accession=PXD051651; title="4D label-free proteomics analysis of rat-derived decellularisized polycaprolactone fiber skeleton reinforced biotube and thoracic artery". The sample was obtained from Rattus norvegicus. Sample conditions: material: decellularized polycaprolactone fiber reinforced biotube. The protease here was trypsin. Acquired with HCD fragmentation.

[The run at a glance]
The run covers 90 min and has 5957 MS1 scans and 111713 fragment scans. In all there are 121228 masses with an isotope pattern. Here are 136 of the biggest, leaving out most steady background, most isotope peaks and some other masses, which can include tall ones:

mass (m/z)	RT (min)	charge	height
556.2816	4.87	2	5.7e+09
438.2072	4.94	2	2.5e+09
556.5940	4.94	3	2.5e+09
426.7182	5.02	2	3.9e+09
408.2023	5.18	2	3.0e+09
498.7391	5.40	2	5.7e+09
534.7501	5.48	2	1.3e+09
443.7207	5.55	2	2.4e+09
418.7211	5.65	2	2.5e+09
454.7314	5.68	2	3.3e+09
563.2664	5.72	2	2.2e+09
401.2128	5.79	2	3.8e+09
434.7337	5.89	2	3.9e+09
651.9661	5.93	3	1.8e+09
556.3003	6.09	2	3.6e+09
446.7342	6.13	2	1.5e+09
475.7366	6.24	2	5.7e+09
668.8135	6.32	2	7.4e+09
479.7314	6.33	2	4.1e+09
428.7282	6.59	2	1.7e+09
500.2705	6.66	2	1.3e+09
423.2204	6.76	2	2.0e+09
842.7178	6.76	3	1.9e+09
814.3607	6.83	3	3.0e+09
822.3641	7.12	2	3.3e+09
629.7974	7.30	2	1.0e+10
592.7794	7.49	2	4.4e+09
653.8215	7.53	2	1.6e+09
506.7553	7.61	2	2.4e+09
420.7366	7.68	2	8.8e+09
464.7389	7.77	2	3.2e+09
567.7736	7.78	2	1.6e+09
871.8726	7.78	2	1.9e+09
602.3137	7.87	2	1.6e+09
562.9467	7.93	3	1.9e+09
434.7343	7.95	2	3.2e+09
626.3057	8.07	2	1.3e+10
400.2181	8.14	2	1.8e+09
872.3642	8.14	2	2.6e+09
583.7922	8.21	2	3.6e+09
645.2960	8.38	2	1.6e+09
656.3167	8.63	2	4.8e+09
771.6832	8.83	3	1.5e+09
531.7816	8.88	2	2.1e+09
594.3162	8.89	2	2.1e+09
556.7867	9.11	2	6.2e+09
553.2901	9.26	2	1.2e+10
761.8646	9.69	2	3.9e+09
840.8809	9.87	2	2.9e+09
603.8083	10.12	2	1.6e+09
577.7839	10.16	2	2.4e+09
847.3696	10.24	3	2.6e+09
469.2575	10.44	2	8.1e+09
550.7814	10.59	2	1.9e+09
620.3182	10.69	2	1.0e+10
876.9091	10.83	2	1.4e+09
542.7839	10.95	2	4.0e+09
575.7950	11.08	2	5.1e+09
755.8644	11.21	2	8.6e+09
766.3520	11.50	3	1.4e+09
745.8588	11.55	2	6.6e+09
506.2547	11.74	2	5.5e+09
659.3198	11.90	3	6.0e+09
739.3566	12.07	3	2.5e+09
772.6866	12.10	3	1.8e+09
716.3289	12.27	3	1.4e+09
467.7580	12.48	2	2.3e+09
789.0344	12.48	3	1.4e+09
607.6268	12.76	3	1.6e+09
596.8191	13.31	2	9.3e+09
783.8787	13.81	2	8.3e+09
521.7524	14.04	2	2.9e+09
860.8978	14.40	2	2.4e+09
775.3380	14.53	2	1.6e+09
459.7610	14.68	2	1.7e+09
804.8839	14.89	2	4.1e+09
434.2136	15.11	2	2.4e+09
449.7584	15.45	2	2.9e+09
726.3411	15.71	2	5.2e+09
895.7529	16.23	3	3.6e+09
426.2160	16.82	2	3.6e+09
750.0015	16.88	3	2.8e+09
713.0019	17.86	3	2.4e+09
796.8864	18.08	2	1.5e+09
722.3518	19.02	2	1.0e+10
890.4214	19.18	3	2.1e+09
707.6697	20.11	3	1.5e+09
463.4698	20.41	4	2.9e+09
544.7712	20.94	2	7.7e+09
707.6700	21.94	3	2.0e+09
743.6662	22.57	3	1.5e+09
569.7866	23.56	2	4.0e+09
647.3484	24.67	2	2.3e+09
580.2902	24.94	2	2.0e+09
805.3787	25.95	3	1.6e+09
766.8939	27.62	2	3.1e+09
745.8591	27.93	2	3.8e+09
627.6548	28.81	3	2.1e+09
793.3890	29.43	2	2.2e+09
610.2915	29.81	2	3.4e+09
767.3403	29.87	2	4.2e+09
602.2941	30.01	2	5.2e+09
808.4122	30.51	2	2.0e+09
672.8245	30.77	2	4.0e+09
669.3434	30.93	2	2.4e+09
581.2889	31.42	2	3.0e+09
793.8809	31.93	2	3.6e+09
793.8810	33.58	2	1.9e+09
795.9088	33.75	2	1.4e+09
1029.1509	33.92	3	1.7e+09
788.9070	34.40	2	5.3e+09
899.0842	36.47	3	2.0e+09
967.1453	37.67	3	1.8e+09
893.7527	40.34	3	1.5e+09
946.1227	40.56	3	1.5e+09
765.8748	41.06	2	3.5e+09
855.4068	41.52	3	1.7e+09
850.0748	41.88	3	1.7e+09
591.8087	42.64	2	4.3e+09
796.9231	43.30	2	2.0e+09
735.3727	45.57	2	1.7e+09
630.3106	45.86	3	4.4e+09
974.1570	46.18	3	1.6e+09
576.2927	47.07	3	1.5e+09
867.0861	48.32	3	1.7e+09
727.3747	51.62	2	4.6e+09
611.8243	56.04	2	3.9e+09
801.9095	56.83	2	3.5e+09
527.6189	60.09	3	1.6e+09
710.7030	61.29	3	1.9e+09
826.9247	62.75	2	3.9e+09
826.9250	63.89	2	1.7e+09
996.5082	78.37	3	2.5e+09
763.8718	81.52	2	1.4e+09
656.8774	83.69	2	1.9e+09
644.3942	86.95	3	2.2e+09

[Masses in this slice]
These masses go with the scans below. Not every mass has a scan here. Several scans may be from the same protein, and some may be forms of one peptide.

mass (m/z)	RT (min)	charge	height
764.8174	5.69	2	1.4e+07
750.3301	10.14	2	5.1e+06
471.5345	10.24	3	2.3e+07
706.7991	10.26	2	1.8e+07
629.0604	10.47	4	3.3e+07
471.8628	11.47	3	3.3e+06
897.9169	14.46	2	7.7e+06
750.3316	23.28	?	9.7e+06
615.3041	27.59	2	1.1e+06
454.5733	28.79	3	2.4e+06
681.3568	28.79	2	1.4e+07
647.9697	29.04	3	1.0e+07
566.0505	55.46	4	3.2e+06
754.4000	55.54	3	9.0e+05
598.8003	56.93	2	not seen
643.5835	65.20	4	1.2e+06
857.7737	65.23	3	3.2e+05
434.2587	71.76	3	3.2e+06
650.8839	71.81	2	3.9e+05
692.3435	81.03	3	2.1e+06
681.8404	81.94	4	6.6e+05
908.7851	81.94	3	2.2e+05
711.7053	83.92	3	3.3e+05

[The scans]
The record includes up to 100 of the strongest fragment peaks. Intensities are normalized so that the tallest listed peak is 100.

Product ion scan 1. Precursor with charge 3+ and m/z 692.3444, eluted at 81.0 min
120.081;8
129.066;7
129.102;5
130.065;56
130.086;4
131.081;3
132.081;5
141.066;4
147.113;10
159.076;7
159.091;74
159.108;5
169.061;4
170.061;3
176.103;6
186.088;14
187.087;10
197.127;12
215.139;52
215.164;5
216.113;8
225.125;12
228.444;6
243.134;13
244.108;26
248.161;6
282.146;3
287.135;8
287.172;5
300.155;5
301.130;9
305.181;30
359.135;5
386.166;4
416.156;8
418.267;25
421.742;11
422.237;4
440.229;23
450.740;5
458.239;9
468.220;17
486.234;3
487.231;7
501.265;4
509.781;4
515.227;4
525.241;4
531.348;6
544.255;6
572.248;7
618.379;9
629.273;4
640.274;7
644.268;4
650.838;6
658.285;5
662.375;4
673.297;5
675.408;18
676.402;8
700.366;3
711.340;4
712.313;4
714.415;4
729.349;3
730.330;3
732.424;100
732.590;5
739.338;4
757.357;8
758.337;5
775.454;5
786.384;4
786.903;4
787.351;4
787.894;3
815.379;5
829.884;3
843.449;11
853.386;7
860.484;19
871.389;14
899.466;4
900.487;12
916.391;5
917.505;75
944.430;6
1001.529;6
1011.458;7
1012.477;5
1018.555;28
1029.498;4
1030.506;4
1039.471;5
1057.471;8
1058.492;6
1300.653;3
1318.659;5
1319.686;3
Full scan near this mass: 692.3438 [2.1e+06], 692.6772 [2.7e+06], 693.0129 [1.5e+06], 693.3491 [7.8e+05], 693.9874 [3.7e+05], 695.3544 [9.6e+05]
Candidate peptides:
  EIGWGDVGGWTGQGGSILGTK	99%
Interpreted peaks:
129.102 → y1-H2O
130.086 → y1-NH3
131.081 → internal TG-CO
141.066 → internal TG-H2O
147.113 → y1
159.076 → internal TG
159.091 → immonium W
186.088 → internal GQ
215.139 → a2
216.113 → internal GW-CO
225.125 → b2-H2O
243.134 → b2
244.108 → internal GW
248.161 → y2
282.146 → b3-H2O
287.135 → internal TGQ
287.172 → y3-H2O
300.155 → b3
301.130 → internal GWG
305.181 → y3
359.135 → internal WGD
416.156 → internal GWGD
418.267 → y4
421.742 → y9-H2O(2+)
422.237 → y9-NH3(2+)
450.740 → y10-NH3(2+)
458.239 → a4
468.220 → b4-H2O
486.234 → b4
501.265 → y11-NH3(2+)
509.781 → y11(2+)
525.241 → b5-H2O
531.348 → y5
618.379 → y6
640.274 → b6-H2O
650.838 → y14-H2O(2+)
658.285 → b6
675.408 → y7
700.366 → y15-H2O(2+)
714.415 → y8-H2O
732.424 → y8
739.338 → b7-H2O
757.357 → b7
786.384 → y17-H2O(2+)
843.449 → y9-NH3
853.386 → b9-H2O
860.484 → y9
871.389 → b9
900.487 → y10-NH3
917.505 → y10
1001.529 → y11-NH3
1018.555 → y11
1039.471 → b10-H2O
1057.471 → b10
1300.653 → y14-H2O
1318.659 → y14

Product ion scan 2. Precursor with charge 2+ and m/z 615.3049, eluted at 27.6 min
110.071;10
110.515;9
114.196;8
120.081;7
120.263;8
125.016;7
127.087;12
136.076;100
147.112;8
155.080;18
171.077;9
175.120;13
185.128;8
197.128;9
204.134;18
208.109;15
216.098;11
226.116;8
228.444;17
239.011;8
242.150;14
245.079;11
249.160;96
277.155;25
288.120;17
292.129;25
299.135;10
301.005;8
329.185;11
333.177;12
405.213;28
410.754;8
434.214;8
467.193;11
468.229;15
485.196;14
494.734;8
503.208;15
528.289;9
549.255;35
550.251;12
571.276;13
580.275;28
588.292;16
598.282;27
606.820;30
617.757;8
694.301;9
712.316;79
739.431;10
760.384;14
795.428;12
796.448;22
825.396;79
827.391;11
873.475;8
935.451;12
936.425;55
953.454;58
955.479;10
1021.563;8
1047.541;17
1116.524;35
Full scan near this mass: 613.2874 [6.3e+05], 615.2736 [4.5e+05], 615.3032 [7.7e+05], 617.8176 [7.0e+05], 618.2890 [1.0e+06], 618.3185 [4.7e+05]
Candidate peptides:
  IYQLYSEEGK	99%
Interpreted peaks:
136.076 → immonium Y
147.112 → y1
204.134 → y2
242.150 → internal QL
249.160 → a2
277.155 → b2
292.129 → internal YQ
333.177 → y3
405.213 → b3
468.229 → y8-H2O(2+)
549.255 → y5
550.251 → y9-NH3(2+)
694.301 → y6-H2O
712.316 → y6
825.396 → y7
935.451 → y8-H2O
936.425 → y8-NH3
953.454 → y8
1116.524 → y9

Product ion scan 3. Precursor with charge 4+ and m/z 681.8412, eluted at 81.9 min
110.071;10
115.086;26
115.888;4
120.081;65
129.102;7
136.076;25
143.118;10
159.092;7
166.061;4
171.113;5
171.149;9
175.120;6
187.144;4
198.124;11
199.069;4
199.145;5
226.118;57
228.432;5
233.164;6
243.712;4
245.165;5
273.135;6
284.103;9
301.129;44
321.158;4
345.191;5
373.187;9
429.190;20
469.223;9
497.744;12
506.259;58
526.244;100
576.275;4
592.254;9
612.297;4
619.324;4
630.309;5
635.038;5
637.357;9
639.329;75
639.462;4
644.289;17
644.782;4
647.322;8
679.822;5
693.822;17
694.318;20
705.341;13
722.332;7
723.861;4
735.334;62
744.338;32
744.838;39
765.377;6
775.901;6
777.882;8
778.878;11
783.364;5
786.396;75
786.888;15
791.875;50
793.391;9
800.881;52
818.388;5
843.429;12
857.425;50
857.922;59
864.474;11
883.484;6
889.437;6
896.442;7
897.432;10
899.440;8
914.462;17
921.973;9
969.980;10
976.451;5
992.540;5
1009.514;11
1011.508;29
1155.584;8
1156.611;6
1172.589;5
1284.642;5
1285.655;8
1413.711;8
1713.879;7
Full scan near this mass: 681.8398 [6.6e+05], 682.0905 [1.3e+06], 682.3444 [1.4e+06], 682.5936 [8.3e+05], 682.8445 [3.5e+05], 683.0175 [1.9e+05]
Candidate peptides:
  YHQYIVEC(+57.02)HGVTLLPQFLGMYR	99%
Interpreted peaks:
110.071 → immonium H
120.081 → immonium F
136.076 → immonium Y
143.118 → internal LG-CO
171.113 → internal LG
175.120 → y1
198.124 → internal PQ-CO
226.118 → internal PQ
273.135 → a2
301.129 → b2
321.158 → y2-NH3
373.187 → internal PQF
429.190 → b3
469.223 → y3
497.744 → y8-NH3(2+)
506.259 → y8(2+)
526.244 → y4
592.254 → b4
639.329 → y5
644.289 → b10(2+)
693.822 → b11(2+)
694.318 → b11(2+) isotope
705.341 → b5
735.334 → b12-H2O(2+)
744.338 → b12(2+)
744.838 → b12(2+) isotope
786.396 → y6
791.875 → b13-H2O(2+)
800.881 → b13(2+)
857.425 → b14(2+)
857.922 → b14(2+) isotope
896.442 → y15(2+)
897.432 → y7-NH3
914.462 → y7
969.980 → b16(2+)
1011.508 → y8

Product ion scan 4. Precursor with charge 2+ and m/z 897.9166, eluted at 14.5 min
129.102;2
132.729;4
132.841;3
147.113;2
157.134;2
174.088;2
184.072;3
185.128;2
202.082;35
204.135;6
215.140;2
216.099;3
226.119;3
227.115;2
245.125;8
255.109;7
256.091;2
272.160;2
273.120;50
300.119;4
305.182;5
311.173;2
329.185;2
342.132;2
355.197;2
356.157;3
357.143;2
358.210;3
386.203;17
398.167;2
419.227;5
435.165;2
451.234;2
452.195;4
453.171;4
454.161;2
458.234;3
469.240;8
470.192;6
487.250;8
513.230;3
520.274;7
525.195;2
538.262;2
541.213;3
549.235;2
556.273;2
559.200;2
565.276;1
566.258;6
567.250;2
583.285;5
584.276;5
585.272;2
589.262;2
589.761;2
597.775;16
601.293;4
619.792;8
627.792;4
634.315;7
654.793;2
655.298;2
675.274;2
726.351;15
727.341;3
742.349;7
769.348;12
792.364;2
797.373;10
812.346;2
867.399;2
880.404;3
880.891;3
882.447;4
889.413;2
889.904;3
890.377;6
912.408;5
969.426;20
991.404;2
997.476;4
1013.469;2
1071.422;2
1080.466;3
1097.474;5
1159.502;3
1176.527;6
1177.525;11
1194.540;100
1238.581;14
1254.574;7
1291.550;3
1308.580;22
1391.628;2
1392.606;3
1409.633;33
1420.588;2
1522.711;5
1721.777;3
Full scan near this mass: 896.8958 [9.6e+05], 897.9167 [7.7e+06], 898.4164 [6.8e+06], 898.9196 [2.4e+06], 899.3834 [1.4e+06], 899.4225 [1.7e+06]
Candidate peptides:
  NSAITNPQGDYNTNTGK	99%
Interpreted peaks:
129.102 → y1-H2O
147.113 → y1
157.134 → internal AI-CO
174.088 → a2
184.072 → b2-H2O
185.128 → internal AI
202.082 → b2
204.135 → y2
215.140 → internal IT
216.099 → internal TN
226.119 → internal PQ
245.125 → a3
255.109 → b3-H2O
256.091 → b3-NH3
272.160 → internal SAI
273.120 → b3
305.182 → y3
358.210 → a4
386.203 → b4
398.167 → internal PQGD
419.227 → y4
469.240 → b5-H2O
487.250 → b5
520.274 → y5
583.285 → b6-H2O
589.262 → y11-NH3(2+)
589.761 → y11-NH3(2+) isotope
597.775 → y11(2+)
601.293 → b6
634.315 → y6
654.793 → y12(2+)
655.298 → y12(2+) isotope
675.274 → internal PQGDYN
797.373 → y7
889.413 → parent-NH3(2+)
912.408 → y8
969.426 → y9
1080.466 → y10-NH3
1097.474 → y10
1176.527 → y11-H2O
1177.525 → y11-NH3
1194.540 → y11
1291.550 → y12-NH3
1308.580 → y12
1391.628 → y13-H2O
1392.606 → y13-NH3
1409.633 → y13
1522.711 → y14

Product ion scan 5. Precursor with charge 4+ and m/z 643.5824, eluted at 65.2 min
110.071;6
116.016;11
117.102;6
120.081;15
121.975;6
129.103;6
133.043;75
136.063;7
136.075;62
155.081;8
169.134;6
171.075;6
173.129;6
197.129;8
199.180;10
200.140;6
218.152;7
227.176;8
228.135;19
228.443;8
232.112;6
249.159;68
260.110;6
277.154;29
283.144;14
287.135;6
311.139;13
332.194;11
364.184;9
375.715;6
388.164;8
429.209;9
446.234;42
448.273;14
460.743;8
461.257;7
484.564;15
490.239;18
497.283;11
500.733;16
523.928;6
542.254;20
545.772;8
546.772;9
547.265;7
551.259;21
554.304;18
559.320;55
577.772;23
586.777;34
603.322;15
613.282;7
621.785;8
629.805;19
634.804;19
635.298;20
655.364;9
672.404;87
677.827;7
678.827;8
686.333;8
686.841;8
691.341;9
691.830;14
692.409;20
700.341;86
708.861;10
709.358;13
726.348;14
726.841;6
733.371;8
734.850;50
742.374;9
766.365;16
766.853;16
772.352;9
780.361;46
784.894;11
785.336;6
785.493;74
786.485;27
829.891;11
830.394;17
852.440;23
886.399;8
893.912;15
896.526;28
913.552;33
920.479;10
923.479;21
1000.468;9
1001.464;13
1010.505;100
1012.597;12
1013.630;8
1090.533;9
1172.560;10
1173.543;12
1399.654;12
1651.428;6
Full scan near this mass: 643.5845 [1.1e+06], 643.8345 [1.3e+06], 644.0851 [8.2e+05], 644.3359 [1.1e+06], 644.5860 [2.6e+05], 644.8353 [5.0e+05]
Candidate peptides:
  YFVHHTSQTANLC(+57.02)VQLLLNNAK	99%
Interpreted peaks:
110.071 → immonium H
120.081 → immonium F
129.103 → y1-H2O
133.043 → immonium C(cam)
136.075 → immonium Y
199.180 → internal LL-CO
200.140 → y2-H2O
218.152 → y2
227.176 → internal LL
228.135 → internal NL
283.144 → a2
287.135 → internal TAN
311.139 → b2
332.194 → y3
388.164 → internal NLC(+57.02)
429.209 → y4-NH3
446.234 → y4
500.733 → b8(2+)
542.254 → b9-H2O(2+)
547.265 → b4
551.259 → b9(2+)
559.320 → y5
577.772 → b10-H2O(2+)
586.777 → b10(2+)
634.804 → b11-H2O(2+)
635.298 → b11-NH3(2+)
672.404 → y6
691.341 → b12-H2O(2+)
691.830 → b12-NH3(2+)
700.341 → b12(2+)
709.358 → b18(3+)
780.361 → b13(2+)
785.493 → y7
829.891 → b14(2+)
830.394 → b14(2+) isotope
893.912 → b15(2+)
896.526 → y8-NH3
913.552 → y8
1000.468 → b8
1012.597 → y9
1172.560 → b10
1399.654 → b12

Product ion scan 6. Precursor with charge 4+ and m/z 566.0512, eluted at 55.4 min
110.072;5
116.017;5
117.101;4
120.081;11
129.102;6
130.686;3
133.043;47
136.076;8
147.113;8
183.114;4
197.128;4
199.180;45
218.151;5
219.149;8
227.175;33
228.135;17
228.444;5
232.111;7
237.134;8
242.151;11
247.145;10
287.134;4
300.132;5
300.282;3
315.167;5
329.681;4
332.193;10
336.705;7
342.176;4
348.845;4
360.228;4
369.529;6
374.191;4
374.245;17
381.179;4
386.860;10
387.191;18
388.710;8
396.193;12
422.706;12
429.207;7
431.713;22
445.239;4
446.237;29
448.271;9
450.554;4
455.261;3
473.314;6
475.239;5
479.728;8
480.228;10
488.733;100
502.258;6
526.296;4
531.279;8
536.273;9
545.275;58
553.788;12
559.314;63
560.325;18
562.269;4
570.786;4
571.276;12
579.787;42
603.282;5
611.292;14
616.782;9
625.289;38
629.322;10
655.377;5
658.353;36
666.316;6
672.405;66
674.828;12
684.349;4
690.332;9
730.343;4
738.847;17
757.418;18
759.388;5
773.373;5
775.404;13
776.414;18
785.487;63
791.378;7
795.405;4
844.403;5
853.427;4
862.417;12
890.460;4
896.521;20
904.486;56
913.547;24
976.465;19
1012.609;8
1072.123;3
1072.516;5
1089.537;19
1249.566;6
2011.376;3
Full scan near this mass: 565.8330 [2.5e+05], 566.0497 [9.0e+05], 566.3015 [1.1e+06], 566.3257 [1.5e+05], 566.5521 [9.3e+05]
Compared with scan 5, the neutral mass is about 310.12 Da lighter. The peaks in common include scan 5's y2, y3, y4, y5, y6, y7, y8 and y9. Moved by the same mass, divided by the ion's charge: that scan's b4 to 237.134 (b2 here), b8 to 690.332 (b6 here), b9(2+) to 396.193 (b7(2+) here), b10 to 862.417 (b8 here), b10(2+) to 431.713 (b8(2+) here).
Candidate peptides:
  VHHTSQTANLC(+57.02)VQLLLNNAK	99%
Interpreted peaks:
110.072 → immonium H
129.102 → y1-H2O
133.043 → immonium C(cam)
147.113 → y1
199.180 → internal LL-CO
218.151 → y2
227.175 → internal LL
228.135 → internal NL
237.134 → b2
242.151 → internal QL
287.134 → internal TAN
300.132 → internal NNA
315.167 → y3-NH3
332.193 → y3
336.705 → y6(2+)
342.176 → internal LNN
374.191 → b3
387.191 → b7-H2O(2+)
396.193 → b7(2+)
422.706 → b8-H2O(2+)
429.207 → y4-NH3
431.713 → b8(2+)
446.237 → y4
455.261 → internal LLNN
475.239 → b4
479.728 → b9-H2O(2+)
480.228 → b9-NH3(2+)
488.733 → b9(2+)
536.273 → b10-H2O(2+)
545.275 → b10(2+)
559.314 → y5
562.269 → b5
616.782 → b11-NH3(2+)
625.289 → b11(2+)
655.377 → y6-NH3
666.316 → b12-NH3(2+)
672.405 → y6
674.828 → b12(2+)
690.332 → b6
730.343 → b13-NH3(2+)
738.847 → b13(2+)
773.373 → b7-H2O
785.487 → y7
791.378 → b7
795.405 → b14(2+)
844.403 → b8-H2O
862.417 → b8
896.521 → y8-NH3
913.547 → y8
976.465 → b9
1012.609 → y9
1072.516 → b10-NH3
1089.537 → b10
1249.566 → b11

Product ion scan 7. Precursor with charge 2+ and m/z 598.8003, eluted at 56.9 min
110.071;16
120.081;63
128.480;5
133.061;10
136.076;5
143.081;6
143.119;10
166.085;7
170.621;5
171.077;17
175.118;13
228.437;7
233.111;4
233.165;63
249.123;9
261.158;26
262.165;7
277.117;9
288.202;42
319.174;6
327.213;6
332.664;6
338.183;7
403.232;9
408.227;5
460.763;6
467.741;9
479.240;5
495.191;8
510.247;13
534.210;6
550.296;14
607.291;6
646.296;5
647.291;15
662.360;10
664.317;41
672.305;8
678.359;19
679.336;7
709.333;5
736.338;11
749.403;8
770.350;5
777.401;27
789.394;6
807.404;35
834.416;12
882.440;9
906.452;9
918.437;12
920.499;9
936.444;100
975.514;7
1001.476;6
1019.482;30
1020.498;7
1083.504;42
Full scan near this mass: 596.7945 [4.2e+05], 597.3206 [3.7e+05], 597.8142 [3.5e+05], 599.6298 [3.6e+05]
Candidate peptides:
  IFEEQFDIR	99%
Interpreted peaks:
120.081 → immonium F
175.118 → y1
233.165 → a2
249.123 → internal FE-CO
261.158 → b2
277.117 → internal FE
288.202 → y2
403.232 → y3
550.296 → y4
647.291 → b5
678.359 → y5
789.394 → y6-H2O
807.404 → y6
918.437 → y7-H2O
936.444 → y7
1083.504 → y8

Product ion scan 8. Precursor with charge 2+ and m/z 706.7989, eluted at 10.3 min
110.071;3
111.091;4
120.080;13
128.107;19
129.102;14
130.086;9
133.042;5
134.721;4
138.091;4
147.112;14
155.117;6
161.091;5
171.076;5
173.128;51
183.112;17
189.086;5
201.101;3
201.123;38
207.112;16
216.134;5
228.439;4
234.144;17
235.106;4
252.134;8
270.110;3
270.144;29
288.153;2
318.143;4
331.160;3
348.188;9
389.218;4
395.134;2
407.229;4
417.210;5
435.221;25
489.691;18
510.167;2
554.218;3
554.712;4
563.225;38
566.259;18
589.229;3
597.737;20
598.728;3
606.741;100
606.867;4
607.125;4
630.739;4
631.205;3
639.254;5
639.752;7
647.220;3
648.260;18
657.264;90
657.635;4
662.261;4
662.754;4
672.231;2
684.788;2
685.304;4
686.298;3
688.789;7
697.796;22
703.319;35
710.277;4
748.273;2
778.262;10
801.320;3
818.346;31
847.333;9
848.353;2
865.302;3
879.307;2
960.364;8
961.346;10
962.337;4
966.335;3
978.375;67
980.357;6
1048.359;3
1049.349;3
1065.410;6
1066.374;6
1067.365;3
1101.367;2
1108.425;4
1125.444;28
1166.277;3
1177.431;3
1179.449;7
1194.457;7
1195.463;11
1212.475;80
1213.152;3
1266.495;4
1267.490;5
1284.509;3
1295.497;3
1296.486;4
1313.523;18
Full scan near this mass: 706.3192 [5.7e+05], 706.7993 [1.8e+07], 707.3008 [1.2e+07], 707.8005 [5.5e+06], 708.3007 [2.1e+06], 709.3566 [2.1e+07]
Candidate peptides:
  VTSFC(+57.02)DHMSNSK	99%
Interpreted peaks:
110.071 → immonium H
120.080 → immonium F
129.102 → y1-H2O
130.086 → y1-NH3
133.042 → immonium C(cam)
147.112 → y1
161.091 → internal TS-CO
171.076 → internal TS-H2O
173.128 → a2
183.112 → b2-H2O
189.086 → internal TS
201.123 → b2
207.112 → internal SF-CO
216.134 → y2-H2O
234.144 → y2
235.106 → internal SF
270.144 → b3-H2O
288.153 → b3
331.160 → y3-NH3
348.188 → y3
407.229 → a4
417.210 → b4-H2O
435.221 → b4
489.691 → b8(2+)
510.167 → internal SFC(+57.02)D
554.218 → y9-H2O(2+)
554.712 → y9-NH3(2+)
563.225 → y9(2+)
566.259 → y5
597.737 → y10-H2O(2+)
606.741 → y10(2+)
648.260 → y11-H2O(2+)
657.264 → y11(2+)
685.304 → y6-H2O
686.298 → y6-NH3
697.796 → parent-H2O(2+)
703.319 → y6
710.277 → b6
801.320 → y7-NH3
818.346 → y7
847.333 → b7
960.364 → b8-H2O
961.346 → y8-NH3
978.375 → b8
1065.410 → b9
1108.425 → y9-NH3
1125.444 → y9
1179.449 → b10
1194.457 → y10-H2O
1212.475 → y10
1266.495 → b11
1267.490 → b11 isotope
1296.486 → y11-NH3
1313.523 → y11

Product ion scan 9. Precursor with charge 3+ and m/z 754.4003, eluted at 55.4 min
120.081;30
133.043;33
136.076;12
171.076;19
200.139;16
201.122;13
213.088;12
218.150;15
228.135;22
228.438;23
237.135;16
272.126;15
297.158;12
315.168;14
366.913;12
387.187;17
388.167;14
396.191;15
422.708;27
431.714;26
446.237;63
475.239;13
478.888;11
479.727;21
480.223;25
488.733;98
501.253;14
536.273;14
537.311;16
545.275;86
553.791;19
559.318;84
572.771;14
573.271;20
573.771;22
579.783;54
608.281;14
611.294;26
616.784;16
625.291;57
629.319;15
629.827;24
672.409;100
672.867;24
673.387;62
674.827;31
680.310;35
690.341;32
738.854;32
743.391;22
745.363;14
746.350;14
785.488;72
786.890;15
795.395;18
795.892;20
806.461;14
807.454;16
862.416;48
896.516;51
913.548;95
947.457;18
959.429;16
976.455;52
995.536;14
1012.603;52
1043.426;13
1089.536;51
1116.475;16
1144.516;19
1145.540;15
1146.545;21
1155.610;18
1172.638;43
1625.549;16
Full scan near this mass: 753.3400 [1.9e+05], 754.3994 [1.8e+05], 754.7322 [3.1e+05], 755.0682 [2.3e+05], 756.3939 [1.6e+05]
The same neutral mass as scan 6, at another charge and at about the same time. The peaks in common include that scan's b14(2+), y2, y4, y5, y6, y7, y8 and y9.
Candidate peptides:
  VHHTSQTANLC(+57.02)VQLLLNNAK	99%
Interpreted peaks:
133.043 → immonium C(cam)
200.139 → y2-H2O
201.122 → y2-NH3
218.150 → y2
228.135 → internal NL
237.135 → b2
315.168 → y3-NH3
387.187 → b7-H2O(2+)
388.167 → internal NLC(+57.02)
396.191 → b7(2+)
422.708 → b8-H2O(2+)
431.714 → b8(2+)
446.237 → y4
475.239 → b4
479.727 → b9-H2O(2+)
480.223 → b9-NH3(2+)
488.733 → b9(2+)
536.273 → b10-H2O(2+)
545.275 → b10(2+)
559.318 → y5
616.784 → b11-NH3(2+)
625.291 → b11(2+)
672.409 → y6
674.827 → b12(2+)
690.341 → b6
738.854 → b13(2+)
785.488 → y7
786.890 → b14-NH3(2+)
795.395 → b14(2+)
795.892 → b14(2+) isotope
862.416 → b8
896.516 → y8-NH3
913.548 → y8
959.429 → b9-NH3
976.455 → b9
1012.603 → y9
1089.536 → b10
1155.610 → y10-NH3
1172.638 → y10

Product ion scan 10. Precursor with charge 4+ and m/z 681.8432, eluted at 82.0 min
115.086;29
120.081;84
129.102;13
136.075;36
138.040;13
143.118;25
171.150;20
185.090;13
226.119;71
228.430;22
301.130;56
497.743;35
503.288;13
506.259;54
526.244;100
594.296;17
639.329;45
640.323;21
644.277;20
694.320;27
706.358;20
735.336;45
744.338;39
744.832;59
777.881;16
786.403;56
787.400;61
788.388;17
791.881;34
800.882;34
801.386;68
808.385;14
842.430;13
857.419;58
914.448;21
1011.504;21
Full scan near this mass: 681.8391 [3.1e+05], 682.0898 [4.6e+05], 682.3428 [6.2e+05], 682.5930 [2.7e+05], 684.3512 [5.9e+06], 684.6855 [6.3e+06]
The same precursor as scan 3 and at about the same time. Shared peaks include scan 3's b13(2+), b14(2+), y4, y5, y6, y7, y8 and y8(2+).
Candidate peptides:
  YHQYIVEC(+57.02)HGVTLLPQFLGMYR	90%
Interpreted peaks:
120.081 → immonium F
136.075 → immonium Y
226.119 → internal PQ
301.130 → b2
497.743 → y8-NH3(2+)
506.259 → y8(2+)
526.244 → y4
639.329 → y5
644.277 → b10(2+)
735.336 → b12-H2O(2+)
744.338 → b12(2+)
786.403 → y6
791.881 → b13-H2O(2+)
800.882 → b13(2+)
857.419 → b14(2+)
914.448 → y7
1011.504 → y8

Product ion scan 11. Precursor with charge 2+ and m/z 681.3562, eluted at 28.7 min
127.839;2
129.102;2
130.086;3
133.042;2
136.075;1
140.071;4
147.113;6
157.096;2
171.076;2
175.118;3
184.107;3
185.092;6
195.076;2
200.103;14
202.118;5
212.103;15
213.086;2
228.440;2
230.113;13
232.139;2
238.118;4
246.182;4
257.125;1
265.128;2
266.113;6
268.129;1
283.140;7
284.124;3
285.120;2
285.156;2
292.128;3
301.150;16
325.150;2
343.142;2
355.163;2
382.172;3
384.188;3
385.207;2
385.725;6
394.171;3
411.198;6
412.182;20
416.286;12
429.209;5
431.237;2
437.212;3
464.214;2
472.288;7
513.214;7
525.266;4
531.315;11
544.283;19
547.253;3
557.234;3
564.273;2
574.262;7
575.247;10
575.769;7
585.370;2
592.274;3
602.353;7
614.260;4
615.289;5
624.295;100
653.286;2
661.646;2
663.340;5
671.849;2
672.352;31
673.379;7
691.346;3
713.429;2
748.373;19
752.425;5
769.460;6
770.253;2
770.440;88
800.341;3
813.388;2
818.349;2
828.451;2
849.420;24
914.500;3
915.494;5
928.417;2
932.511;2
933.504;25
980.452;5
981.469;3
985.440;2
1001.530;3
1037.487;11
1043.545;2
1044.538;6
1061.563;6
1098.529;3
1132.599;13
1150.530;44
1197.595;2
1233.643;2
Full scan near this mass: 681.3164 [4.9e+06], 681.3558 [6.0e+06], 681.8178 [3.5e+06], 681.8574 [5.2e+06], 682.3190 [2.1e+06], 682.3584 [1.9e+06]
Candidate peptides:
  QTAQYPAAN(+0.98)GLVK	99%
Interpreted peaks:
129.102 → y1-H2O
130.086 → y1-NH3
136.075 → immonium Y
147.113 → y1
200.103 → internal AQ
202.118 → a2
212.103 → b2-H2O
213.086 → b2-NH3
230.113 → b2
246.182 → y2
283.140 → b3-H2O
284.124 → b3-NH3
292.128 → internal QY
301.150 → b3
355.163 → internal PAAN(+0.98)
385.207 → internal N(+0.98)GLV
385.725 → y8(2+)
411.198 → b4-H2O
412.182 → b4-NH3
416.286 → y4
429.209 → b4
464.214 → internal TAQY
525.266 → internal PAAN(+0.98)GL
531.315 → y5
564.273 → a5
574.262 → b5-H2O
575.247 → b5-NH3
592.274 → b5
602.353 → y6
672.352 → parent-H2O(2+)
770.440 → y8
813.388 → b8-H2O
928.417 → b9-H2O
933.504 → y9
985.440 → b10-H2O
1044.538 → y10-NH3
1061.563 → y10
1098.529 → b11-H2O
1132.599 → y11
1197.595 → b12-H2O
1233.643 → y12

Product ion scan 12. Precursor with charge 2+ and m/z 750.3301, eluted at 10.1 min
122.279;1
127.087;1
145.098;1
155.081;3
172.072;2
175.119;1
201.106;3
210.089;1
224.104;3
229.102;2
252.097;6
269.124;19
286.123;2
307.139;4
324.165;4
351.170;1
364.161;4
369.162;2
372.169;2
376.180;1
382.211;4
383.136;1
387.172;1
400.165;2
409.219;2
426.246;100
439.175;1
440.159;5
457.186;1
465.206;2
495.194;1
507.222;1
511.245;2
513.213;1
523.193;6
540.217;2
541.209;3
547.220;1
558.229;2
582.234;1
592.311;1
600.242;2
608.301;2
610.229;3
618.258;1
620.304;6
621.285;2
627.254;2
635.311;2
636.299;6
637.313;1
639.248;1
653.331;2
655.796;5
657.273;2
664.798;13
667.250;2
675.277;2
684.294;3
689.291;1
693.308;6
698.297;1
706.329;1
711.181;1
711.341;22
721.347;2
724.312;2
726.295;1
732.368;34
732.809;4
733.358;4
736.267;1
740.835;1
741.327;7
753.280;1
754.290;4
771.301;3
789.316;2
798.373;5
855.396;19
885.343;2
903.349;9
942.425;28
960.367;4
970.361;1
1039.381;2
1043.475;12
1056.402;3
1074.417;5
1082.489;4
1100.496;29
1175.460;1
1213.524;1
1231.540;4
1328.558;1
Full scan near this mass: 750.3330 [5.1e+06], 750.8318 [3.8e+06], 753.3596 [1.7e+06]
Candidate peptides:
  NGPMGTSGSP(+15.99)GDPGPR	60%
Interpreted peaks:
127.087 → internal GP-CO
155.081 → internal GP
172.072 → b2
175.119 → y1
201.106 → internal PM-CO
229.102 → internal PM
252.097 → b3-NH3
269.124 → b3
286.123 → internal GPM
372.169 → a4
383.136 → b4-NH3
387.172 → internal PMGT
400.165 → b4
409.219 → y4-NH3
426.246 → y4
439.175 → b5-H2O
440.159 → b5-NH3
457.186 → b5
541.209 → b6-NH3
558.229 → b6
627.254 → b7-H2O
655.796 → y14-H2O(2+)
664.798 → y14(2+)
693.308 → y15(2+)
711.341 → y7
741.327 → parent-H2O(2+)
771.301 → b9-H2O
789.316 → b9
798.373 → y8
855.396 → y9
885.343 → b10-NH3
942.425 → y10
1043.475 → y11
1056.402 → b12-H2O
1074.417 → b12
1082.489 → y12-H2O
1100.496 → y12
1213.524 → y13-H2O
1231.540 → y13

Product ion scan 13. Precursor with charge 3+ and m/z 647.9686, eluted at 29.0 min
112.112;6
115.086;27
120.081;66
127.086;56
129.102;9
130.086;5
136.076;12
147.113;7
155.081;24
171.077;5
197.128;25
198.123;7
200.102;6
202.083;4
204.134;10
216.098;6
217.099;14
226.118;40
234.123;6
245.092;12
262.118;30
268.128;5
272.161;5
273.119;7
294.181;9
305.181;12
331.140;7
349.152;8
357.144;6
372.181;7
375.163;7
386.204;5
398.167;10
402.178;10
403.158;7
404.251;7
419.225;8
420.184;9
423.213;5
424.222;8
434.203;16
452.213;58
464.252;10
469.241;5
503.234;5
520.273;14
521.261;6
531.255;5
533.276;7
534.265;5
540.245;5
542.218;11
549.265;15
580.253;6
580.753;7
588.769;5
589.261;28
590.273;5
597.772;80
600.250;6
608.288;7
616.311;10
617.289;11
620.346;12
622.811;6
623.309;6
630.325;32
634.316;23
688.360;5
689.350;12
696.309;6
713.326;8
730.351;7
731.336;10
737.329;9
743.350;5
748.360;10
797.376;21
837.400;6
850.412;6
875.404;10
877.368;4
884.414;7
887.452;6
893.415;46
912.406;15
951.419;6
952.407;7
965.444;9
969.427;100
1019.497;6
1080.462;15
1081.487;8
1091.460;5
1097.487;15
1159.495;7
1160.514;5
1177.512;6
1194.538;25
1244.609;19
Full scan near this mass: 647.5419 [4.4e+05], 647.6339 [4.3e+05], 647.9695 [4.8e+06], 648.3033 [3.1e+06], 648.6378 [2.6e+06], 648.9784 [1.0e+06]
Compared with scan 4, this peptide measures about 147.07 Da heavier. Recurring here: scan 4's y4, y5, y7, y8, y9, y10, y11 and y11(2+). Moved by the same mass: scan 4's b2 to 349.152 (b3 here), b3 to 420.184 (b4 here), b4 to 533.276 (b5 here), b5 to 634.316 (b6 here), b6 to 748.360 (b7 here).
Candidate peptides:
  FNSAITNPQGDYNTNTGK	99%
Interpreted peaks:
120.081 → immonium F
129.102 → y1-H2O
130.086 → y1-NH3
136.076 → immonium Y
147.113 → y1
198.123 → internal PQ-CO
202.083 → internal NS
204.134 → y2
216.098 → internal TN
226.118 → internal PQ
234.123 → a2
245.092 → b2-NH3
262.118 → b2
272.161 → internal SAI
273.119 → internal NSA
305.181 → y3
331.140 → b3-H2O
349.152 → b3
386.204 → internal NSAI
398.167 → internal PQGD
402.178 → b4-H2O
403.158 → b4-NH3
419.225 → y4
420.184 → b4
520.273 → y5
533.276 → b5
540.245 → y10-H2O(2+)
588.769 → y11-H2O(2+)
589.261 → y11-NH3(2+)
597.772 → y11(2+)
616.311 → b6-H2O
617.289 → b6-NH3
634.316 → b6
696.309 → y13-H2O(2+)
730.351 → b7-H2O
731.336 → b7-NH3
748.360 → b7
797.376 → y7
912.406 → y8
951.419 → y9-H2O
952.407 → y9-NH3
969.427 → y9
1080.462 → y10-NH3
1097.487 → y10
1177.512 → y11-NH3
1194.538 → y11

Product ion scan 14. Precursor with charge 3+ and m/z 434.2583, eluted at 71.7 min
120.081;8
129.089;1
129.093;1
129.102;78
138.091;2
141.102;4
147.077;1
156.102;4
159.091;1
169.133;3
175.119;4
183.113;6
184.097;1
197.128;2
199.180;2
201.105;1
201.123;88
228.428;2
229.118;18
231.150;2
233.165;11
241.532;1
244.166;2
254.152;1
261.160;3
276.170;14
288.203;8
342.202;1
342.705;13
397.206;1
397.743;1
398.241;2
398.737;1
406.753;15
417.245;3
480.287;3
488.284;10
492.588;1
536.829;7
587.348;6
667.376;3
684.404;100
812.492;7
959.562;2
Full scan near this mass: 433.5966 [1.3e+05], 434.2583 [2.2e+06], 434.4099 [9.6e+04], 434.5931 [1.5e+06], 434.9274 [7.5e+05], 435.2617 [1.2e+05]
Candidate peptides:
  DLLFKPVAELR	99%
Interpreted peaks:
120.081 → immonium F
169.133 → internal PV-CO
175.119 → y1
197.128 → internal PV
201.123 → a2
229.118 → b2
233.165 → internal LF-CO
261.160 → internal LF
276.170 → internal FK
288.203 → y2
342.202 → b3
342.705 → y6(2+)
397.206 → internal PVAE
397.743 → y7-H2O(2+)
398.241 → b7-H2O(2+)
398.737 → b7-NH3(2+)
406.753 → y7(2+)
417.245 → y3
480.287 → y8(2+)
488.284 → y4
536.829 → y9(2+)
587.348 → y5
667.376 → y6-NH3
684.404 → y6
812.492 → y7
959.562 → y8

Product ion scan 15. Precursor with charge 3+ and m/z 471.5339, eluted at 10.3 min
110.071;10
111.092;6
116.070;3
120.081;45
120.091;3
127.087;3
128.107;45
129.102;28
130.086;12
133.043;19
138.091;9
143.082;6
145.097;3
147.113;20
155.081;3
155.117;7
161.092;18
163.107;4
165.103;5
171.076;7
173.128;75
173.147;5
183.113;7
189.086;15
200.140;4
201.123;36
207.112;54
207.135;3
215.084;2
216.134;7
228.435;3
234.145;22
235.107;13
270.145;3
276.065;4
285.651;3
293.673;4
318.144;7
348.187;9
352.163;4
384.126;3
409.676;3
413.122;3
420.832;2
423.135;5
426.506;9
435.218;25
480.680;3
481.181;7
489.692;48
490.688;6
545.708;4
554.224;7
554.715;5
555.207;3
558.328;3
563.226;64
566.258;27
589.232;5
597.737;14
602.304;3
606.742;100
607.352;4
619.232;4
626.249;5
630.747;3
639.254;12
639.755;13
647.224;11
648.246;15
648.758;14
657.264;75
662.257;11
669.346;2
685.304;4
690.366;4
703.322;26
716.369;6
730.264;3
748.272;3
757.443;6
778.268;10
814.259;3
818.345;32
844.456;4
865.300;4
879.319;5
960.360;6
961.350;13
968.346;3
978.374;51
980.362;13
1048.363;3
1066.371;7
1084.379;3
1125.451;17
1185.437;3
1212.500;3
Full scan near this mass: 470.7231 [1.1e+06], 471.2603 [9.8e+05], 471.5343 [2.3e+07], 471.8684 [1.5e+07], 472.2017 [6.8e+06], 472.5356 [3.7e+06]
The same neutral mass as scan 8, at another charge and at about the same time. The peaks in common include that scan's y3, y5, y6, y7, y9, y9(2+), y10(2+) and y11(2+).
Candidate peptides:
  VTSFC(+57.02)DHMSNSK	99%
Interpreted peaks:
110.071 → immonium H
120.081 → immonium F
129.102 → y1-H2O
130.086 → y1-NH3
133.043 → immonium C(cam)
147.113 → y1
161.092 → internal TS-CO
171.076 → internal TS-H2O
173.128 → a2
183.113 → b2-H2O
189.086 → internal TS
201.123 → b2
207.112 → internal SF-CO
216.134 → y2-H2O
234.145 → y2
235.107 → internal SF
270.145 → b3-H2O
276.065 → internal C(+57.02)D
348.187 → y3
352.163 → y6(2+)
409.676 → y7(2+)
413.122 → internal C(+57.02)DH
423.135 → internal FC(+57.02)D
435.218 → b4
481.181 → y8-NH3(2+)
489.692 → b8(2+)
554.224 → y9-H2O(2+)
554.715 → y9-NH3(2+)
563.226 → y9(2+)
566.258 → y5
597.737 → y10-H2O(2+)
606.742 → y10(2+)
648.758 → y11-NH3(2+)
657.264 → y11(2+)
685.304 → y6-H2O
703.322 → y6
818.345 → y7
960.360 → b8-H2O
961.350 → y8-NH3
978.374 → b8
1125.451 → y9

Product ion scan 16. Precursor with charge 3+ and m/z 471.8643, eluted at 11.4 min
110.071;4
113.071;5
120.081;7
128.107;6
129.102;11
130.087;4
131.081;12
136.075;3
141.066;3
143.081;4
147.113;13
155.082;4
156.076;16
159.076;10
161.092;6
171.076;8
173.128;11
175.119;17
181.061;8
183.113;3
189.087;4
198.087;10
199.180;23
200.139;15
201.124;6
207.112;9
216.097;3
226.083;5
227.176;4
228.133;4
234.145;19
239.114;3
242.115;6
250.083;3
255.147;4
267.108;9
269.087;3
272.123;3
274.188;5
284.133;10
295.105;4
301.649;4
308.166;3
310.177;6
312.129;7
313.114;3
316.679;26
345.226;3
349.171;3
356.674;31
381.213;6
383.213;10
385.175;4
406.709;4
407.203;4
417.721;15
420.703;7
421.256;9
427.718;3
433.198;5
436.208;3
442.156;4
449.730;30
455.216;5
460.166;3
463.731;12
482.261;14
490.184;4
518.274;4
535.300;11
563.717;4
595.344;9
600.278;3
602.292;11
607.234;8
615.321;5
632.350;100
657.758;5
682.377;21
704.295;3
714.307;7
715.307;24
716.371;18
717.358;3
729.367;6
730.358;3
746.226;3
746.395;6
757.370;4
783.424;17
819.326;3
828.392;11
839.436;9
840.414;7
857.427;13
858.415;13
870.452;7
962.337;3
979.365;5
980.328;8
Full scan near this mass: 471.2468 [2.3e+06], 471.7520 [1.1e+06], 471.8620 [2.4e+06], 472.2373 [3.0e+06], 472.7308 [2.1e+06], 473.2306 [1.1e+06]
Relative to scan 8, the neutral mass is about 0.99 Da heavier. Shared peaks include scan 8's b2, y1 and y2. Moved by the same mass, divided by the ion's charge: that scan's y3 to 349.171, y7 to 819.326, y9(2+) to 563.717, y10(2+) to 607.234, y11(2+) to 657.758.
Candidate peptides:
  VTSFC(+57.02)DHMSN(+0.98)SK	90%
Interpreted peaks:
110.071 → immonium H
120.081 → immonium F
129.102 → y1-H2O
130.087 → y1-NH3
147.113 → y1
173.128 → a2
183.113 → b2-H2O
201.124 → b2
234.145 → y2
349.171 → y3
436.208 → y4
490.184 → y8(2+)
563.717 → y9(2+)
607.234 → y10(2+)
657.758 → y11(2+)
819.326 → y7
962.337 → y8-NH3
979.365 → y8

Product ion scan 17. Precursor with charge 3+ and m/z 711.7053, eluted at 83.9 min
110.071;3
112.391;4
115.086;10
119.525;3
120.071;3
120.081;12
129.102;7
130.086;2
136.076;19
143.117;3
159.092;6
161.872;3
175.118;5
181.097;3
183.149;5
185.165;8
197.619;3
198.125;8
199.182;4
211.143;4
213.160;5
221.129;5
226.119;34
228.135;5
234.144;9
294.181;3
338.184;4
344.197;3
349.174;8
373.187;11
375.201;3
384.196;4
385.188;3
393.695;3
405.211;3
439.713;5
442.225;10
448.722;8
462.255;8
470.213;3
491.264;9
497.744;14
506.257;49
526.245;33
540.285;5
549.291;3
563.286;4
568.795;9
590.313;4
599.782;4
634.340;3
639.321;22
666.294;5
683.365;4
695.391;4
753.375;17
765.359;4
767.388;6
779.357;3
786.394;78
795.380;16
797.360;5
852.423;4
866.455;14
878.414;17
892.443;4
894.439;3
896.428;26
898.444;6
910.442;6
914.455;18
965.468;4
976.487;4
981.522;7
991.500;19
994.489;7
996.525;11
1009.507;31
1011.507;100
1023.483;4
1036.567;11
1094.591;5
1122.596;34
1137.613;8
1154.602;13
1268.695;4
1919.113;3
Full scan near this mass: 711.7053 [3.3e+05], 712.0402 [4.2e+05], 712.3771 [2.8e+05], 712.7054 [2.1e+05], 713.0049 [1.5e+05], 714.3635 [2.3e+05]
Relative to scan 3, the neutral mass is about 591.24 Da lighter. The peaks in common include that scan's y1, y4, y5, y6, y7, y8 and y8(2+). Shifted by that mass, divided by the ion's charge: scan 3's b12(2+) to 448.722 (b8(2+) here).
Candidate peptides:
  IVEC(+57.02)HGVTLLPQFLGMYR	99%
Interpreted peaks:
110.071 → immonium H
120.081 → immonium F
136.076 → immonium Y
175.118 → y1
183.149 → internal LP-CO
185.165 → a2
198.125 → internal PQ-CO
211.143 → internal LP
213.160 → b2
226.119 → internal PQ
338.184 → y2
373.187 → internal PQF
385.188 → y6-NH3(2+)
393.695 → y6(2+)
439.713 → b8-H2O(2+)
448.722 → b8(2+)
497.744 → y8-NH3(2+)
506.257 → y8(2+)
526.245 → y4
639.321 → y5
767.388 → a7
786.394 → y6
795.380 → b7
878.414 → b8-H2O
896.428 → b8
914.455 → y7
981.522 → a9
991.500 → b9-H2O
994.489 → y8-NH3
1009.507 → b9
1011.507 → y8
1122.596 → b10

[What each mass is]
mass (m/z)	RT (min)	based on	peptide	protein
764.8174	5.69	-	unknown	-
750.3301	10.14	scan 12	NGPMGTSGSP(+15.99)GDPGPR (uncertain)	C1qc, if the peptide is right
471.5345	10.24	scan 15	VTSFC(+57.02)DHMSNSK	C1qc
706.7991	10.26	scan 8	VTSFC(+57.02)DHMSNSK	C1qc
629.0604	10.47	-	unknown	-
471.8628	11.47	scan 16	VTSFC(+57.02)DHMSN(+0.98)SK	C1qc
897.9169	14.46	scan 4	NSAITNPQGDYNTNTGK	C1qc
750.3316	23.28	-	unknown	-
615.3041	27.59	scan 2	IYQLYSEEGK	Pfkp
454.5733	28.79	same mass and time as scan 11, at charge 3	QTAQYPAAN(+0.98)GLVK	C1qc
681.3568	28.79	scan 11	QTAQYPAAN(+0.98)GLVK	C1qc
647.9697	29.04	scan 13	FNSAITNPQGDYNTNTGK	C1qc
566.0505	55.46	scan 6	VHHTSQTANLC(+57.02)VQLLLNNAK	C1qc
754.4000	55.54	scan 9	VHHTSQTANLC(+57.02)VQLLLNNAK	C1qc
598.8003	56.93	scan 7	IFEEQFDIR	Pfkp
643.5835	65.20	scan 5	YFVHHTSQTANLC(+57.02)VQLLLNNAK	C1qc
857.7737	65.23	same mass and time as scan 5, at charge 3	YFVHHTSQTANLC(+57.02)VQLLLNNAK	C1qc
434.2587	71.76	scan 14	DLLFKPVAELR	Pfkp
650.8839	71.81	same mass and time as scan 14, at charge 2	DLLFKPVAELR	Pfkp
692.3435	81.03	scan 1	EIGWGDVGGWTGQGGSILGTK	Pfkp
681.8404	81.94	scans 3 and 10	YHQYIVEC(+57.02)HGVTLLPQFLGMYR	Pip4k2a
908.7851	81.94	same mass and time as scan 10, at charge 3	YHQYIVEC(+57.02)HGVTLLPQFLGMYR	Pip4k2a
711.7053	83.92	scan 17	IVEC(+57.02)HGVTLLPQFLGMYR	Pip4k2a

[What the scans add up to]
- Scans 1, 2, 7 and 14: 4 peptides of ATP-dependent 6-phosphofructokinase, platelet type (Pfkp, P47860). These scans cover residues 460-480, 605-613, 650-659 and 726-736 of its 788 residues.
- Scans 3, 10 and 17: 2 peptides of Phosphatidylinositol 5-phosphate 4-kinase type-2 alpha (Pip4k2a, Q9R0I8). These scans cover residues 162-183 of its 406 residues.
- Scans 4, 5, 6, 8, 9, 11, 13, 15 and 16: 6 peptides of Complement C1q subcomponent subunit C (C1qc, P31722). These scans cover residues 127-157 and 167-200 of its 245 residues. Scan 12 may belong here too.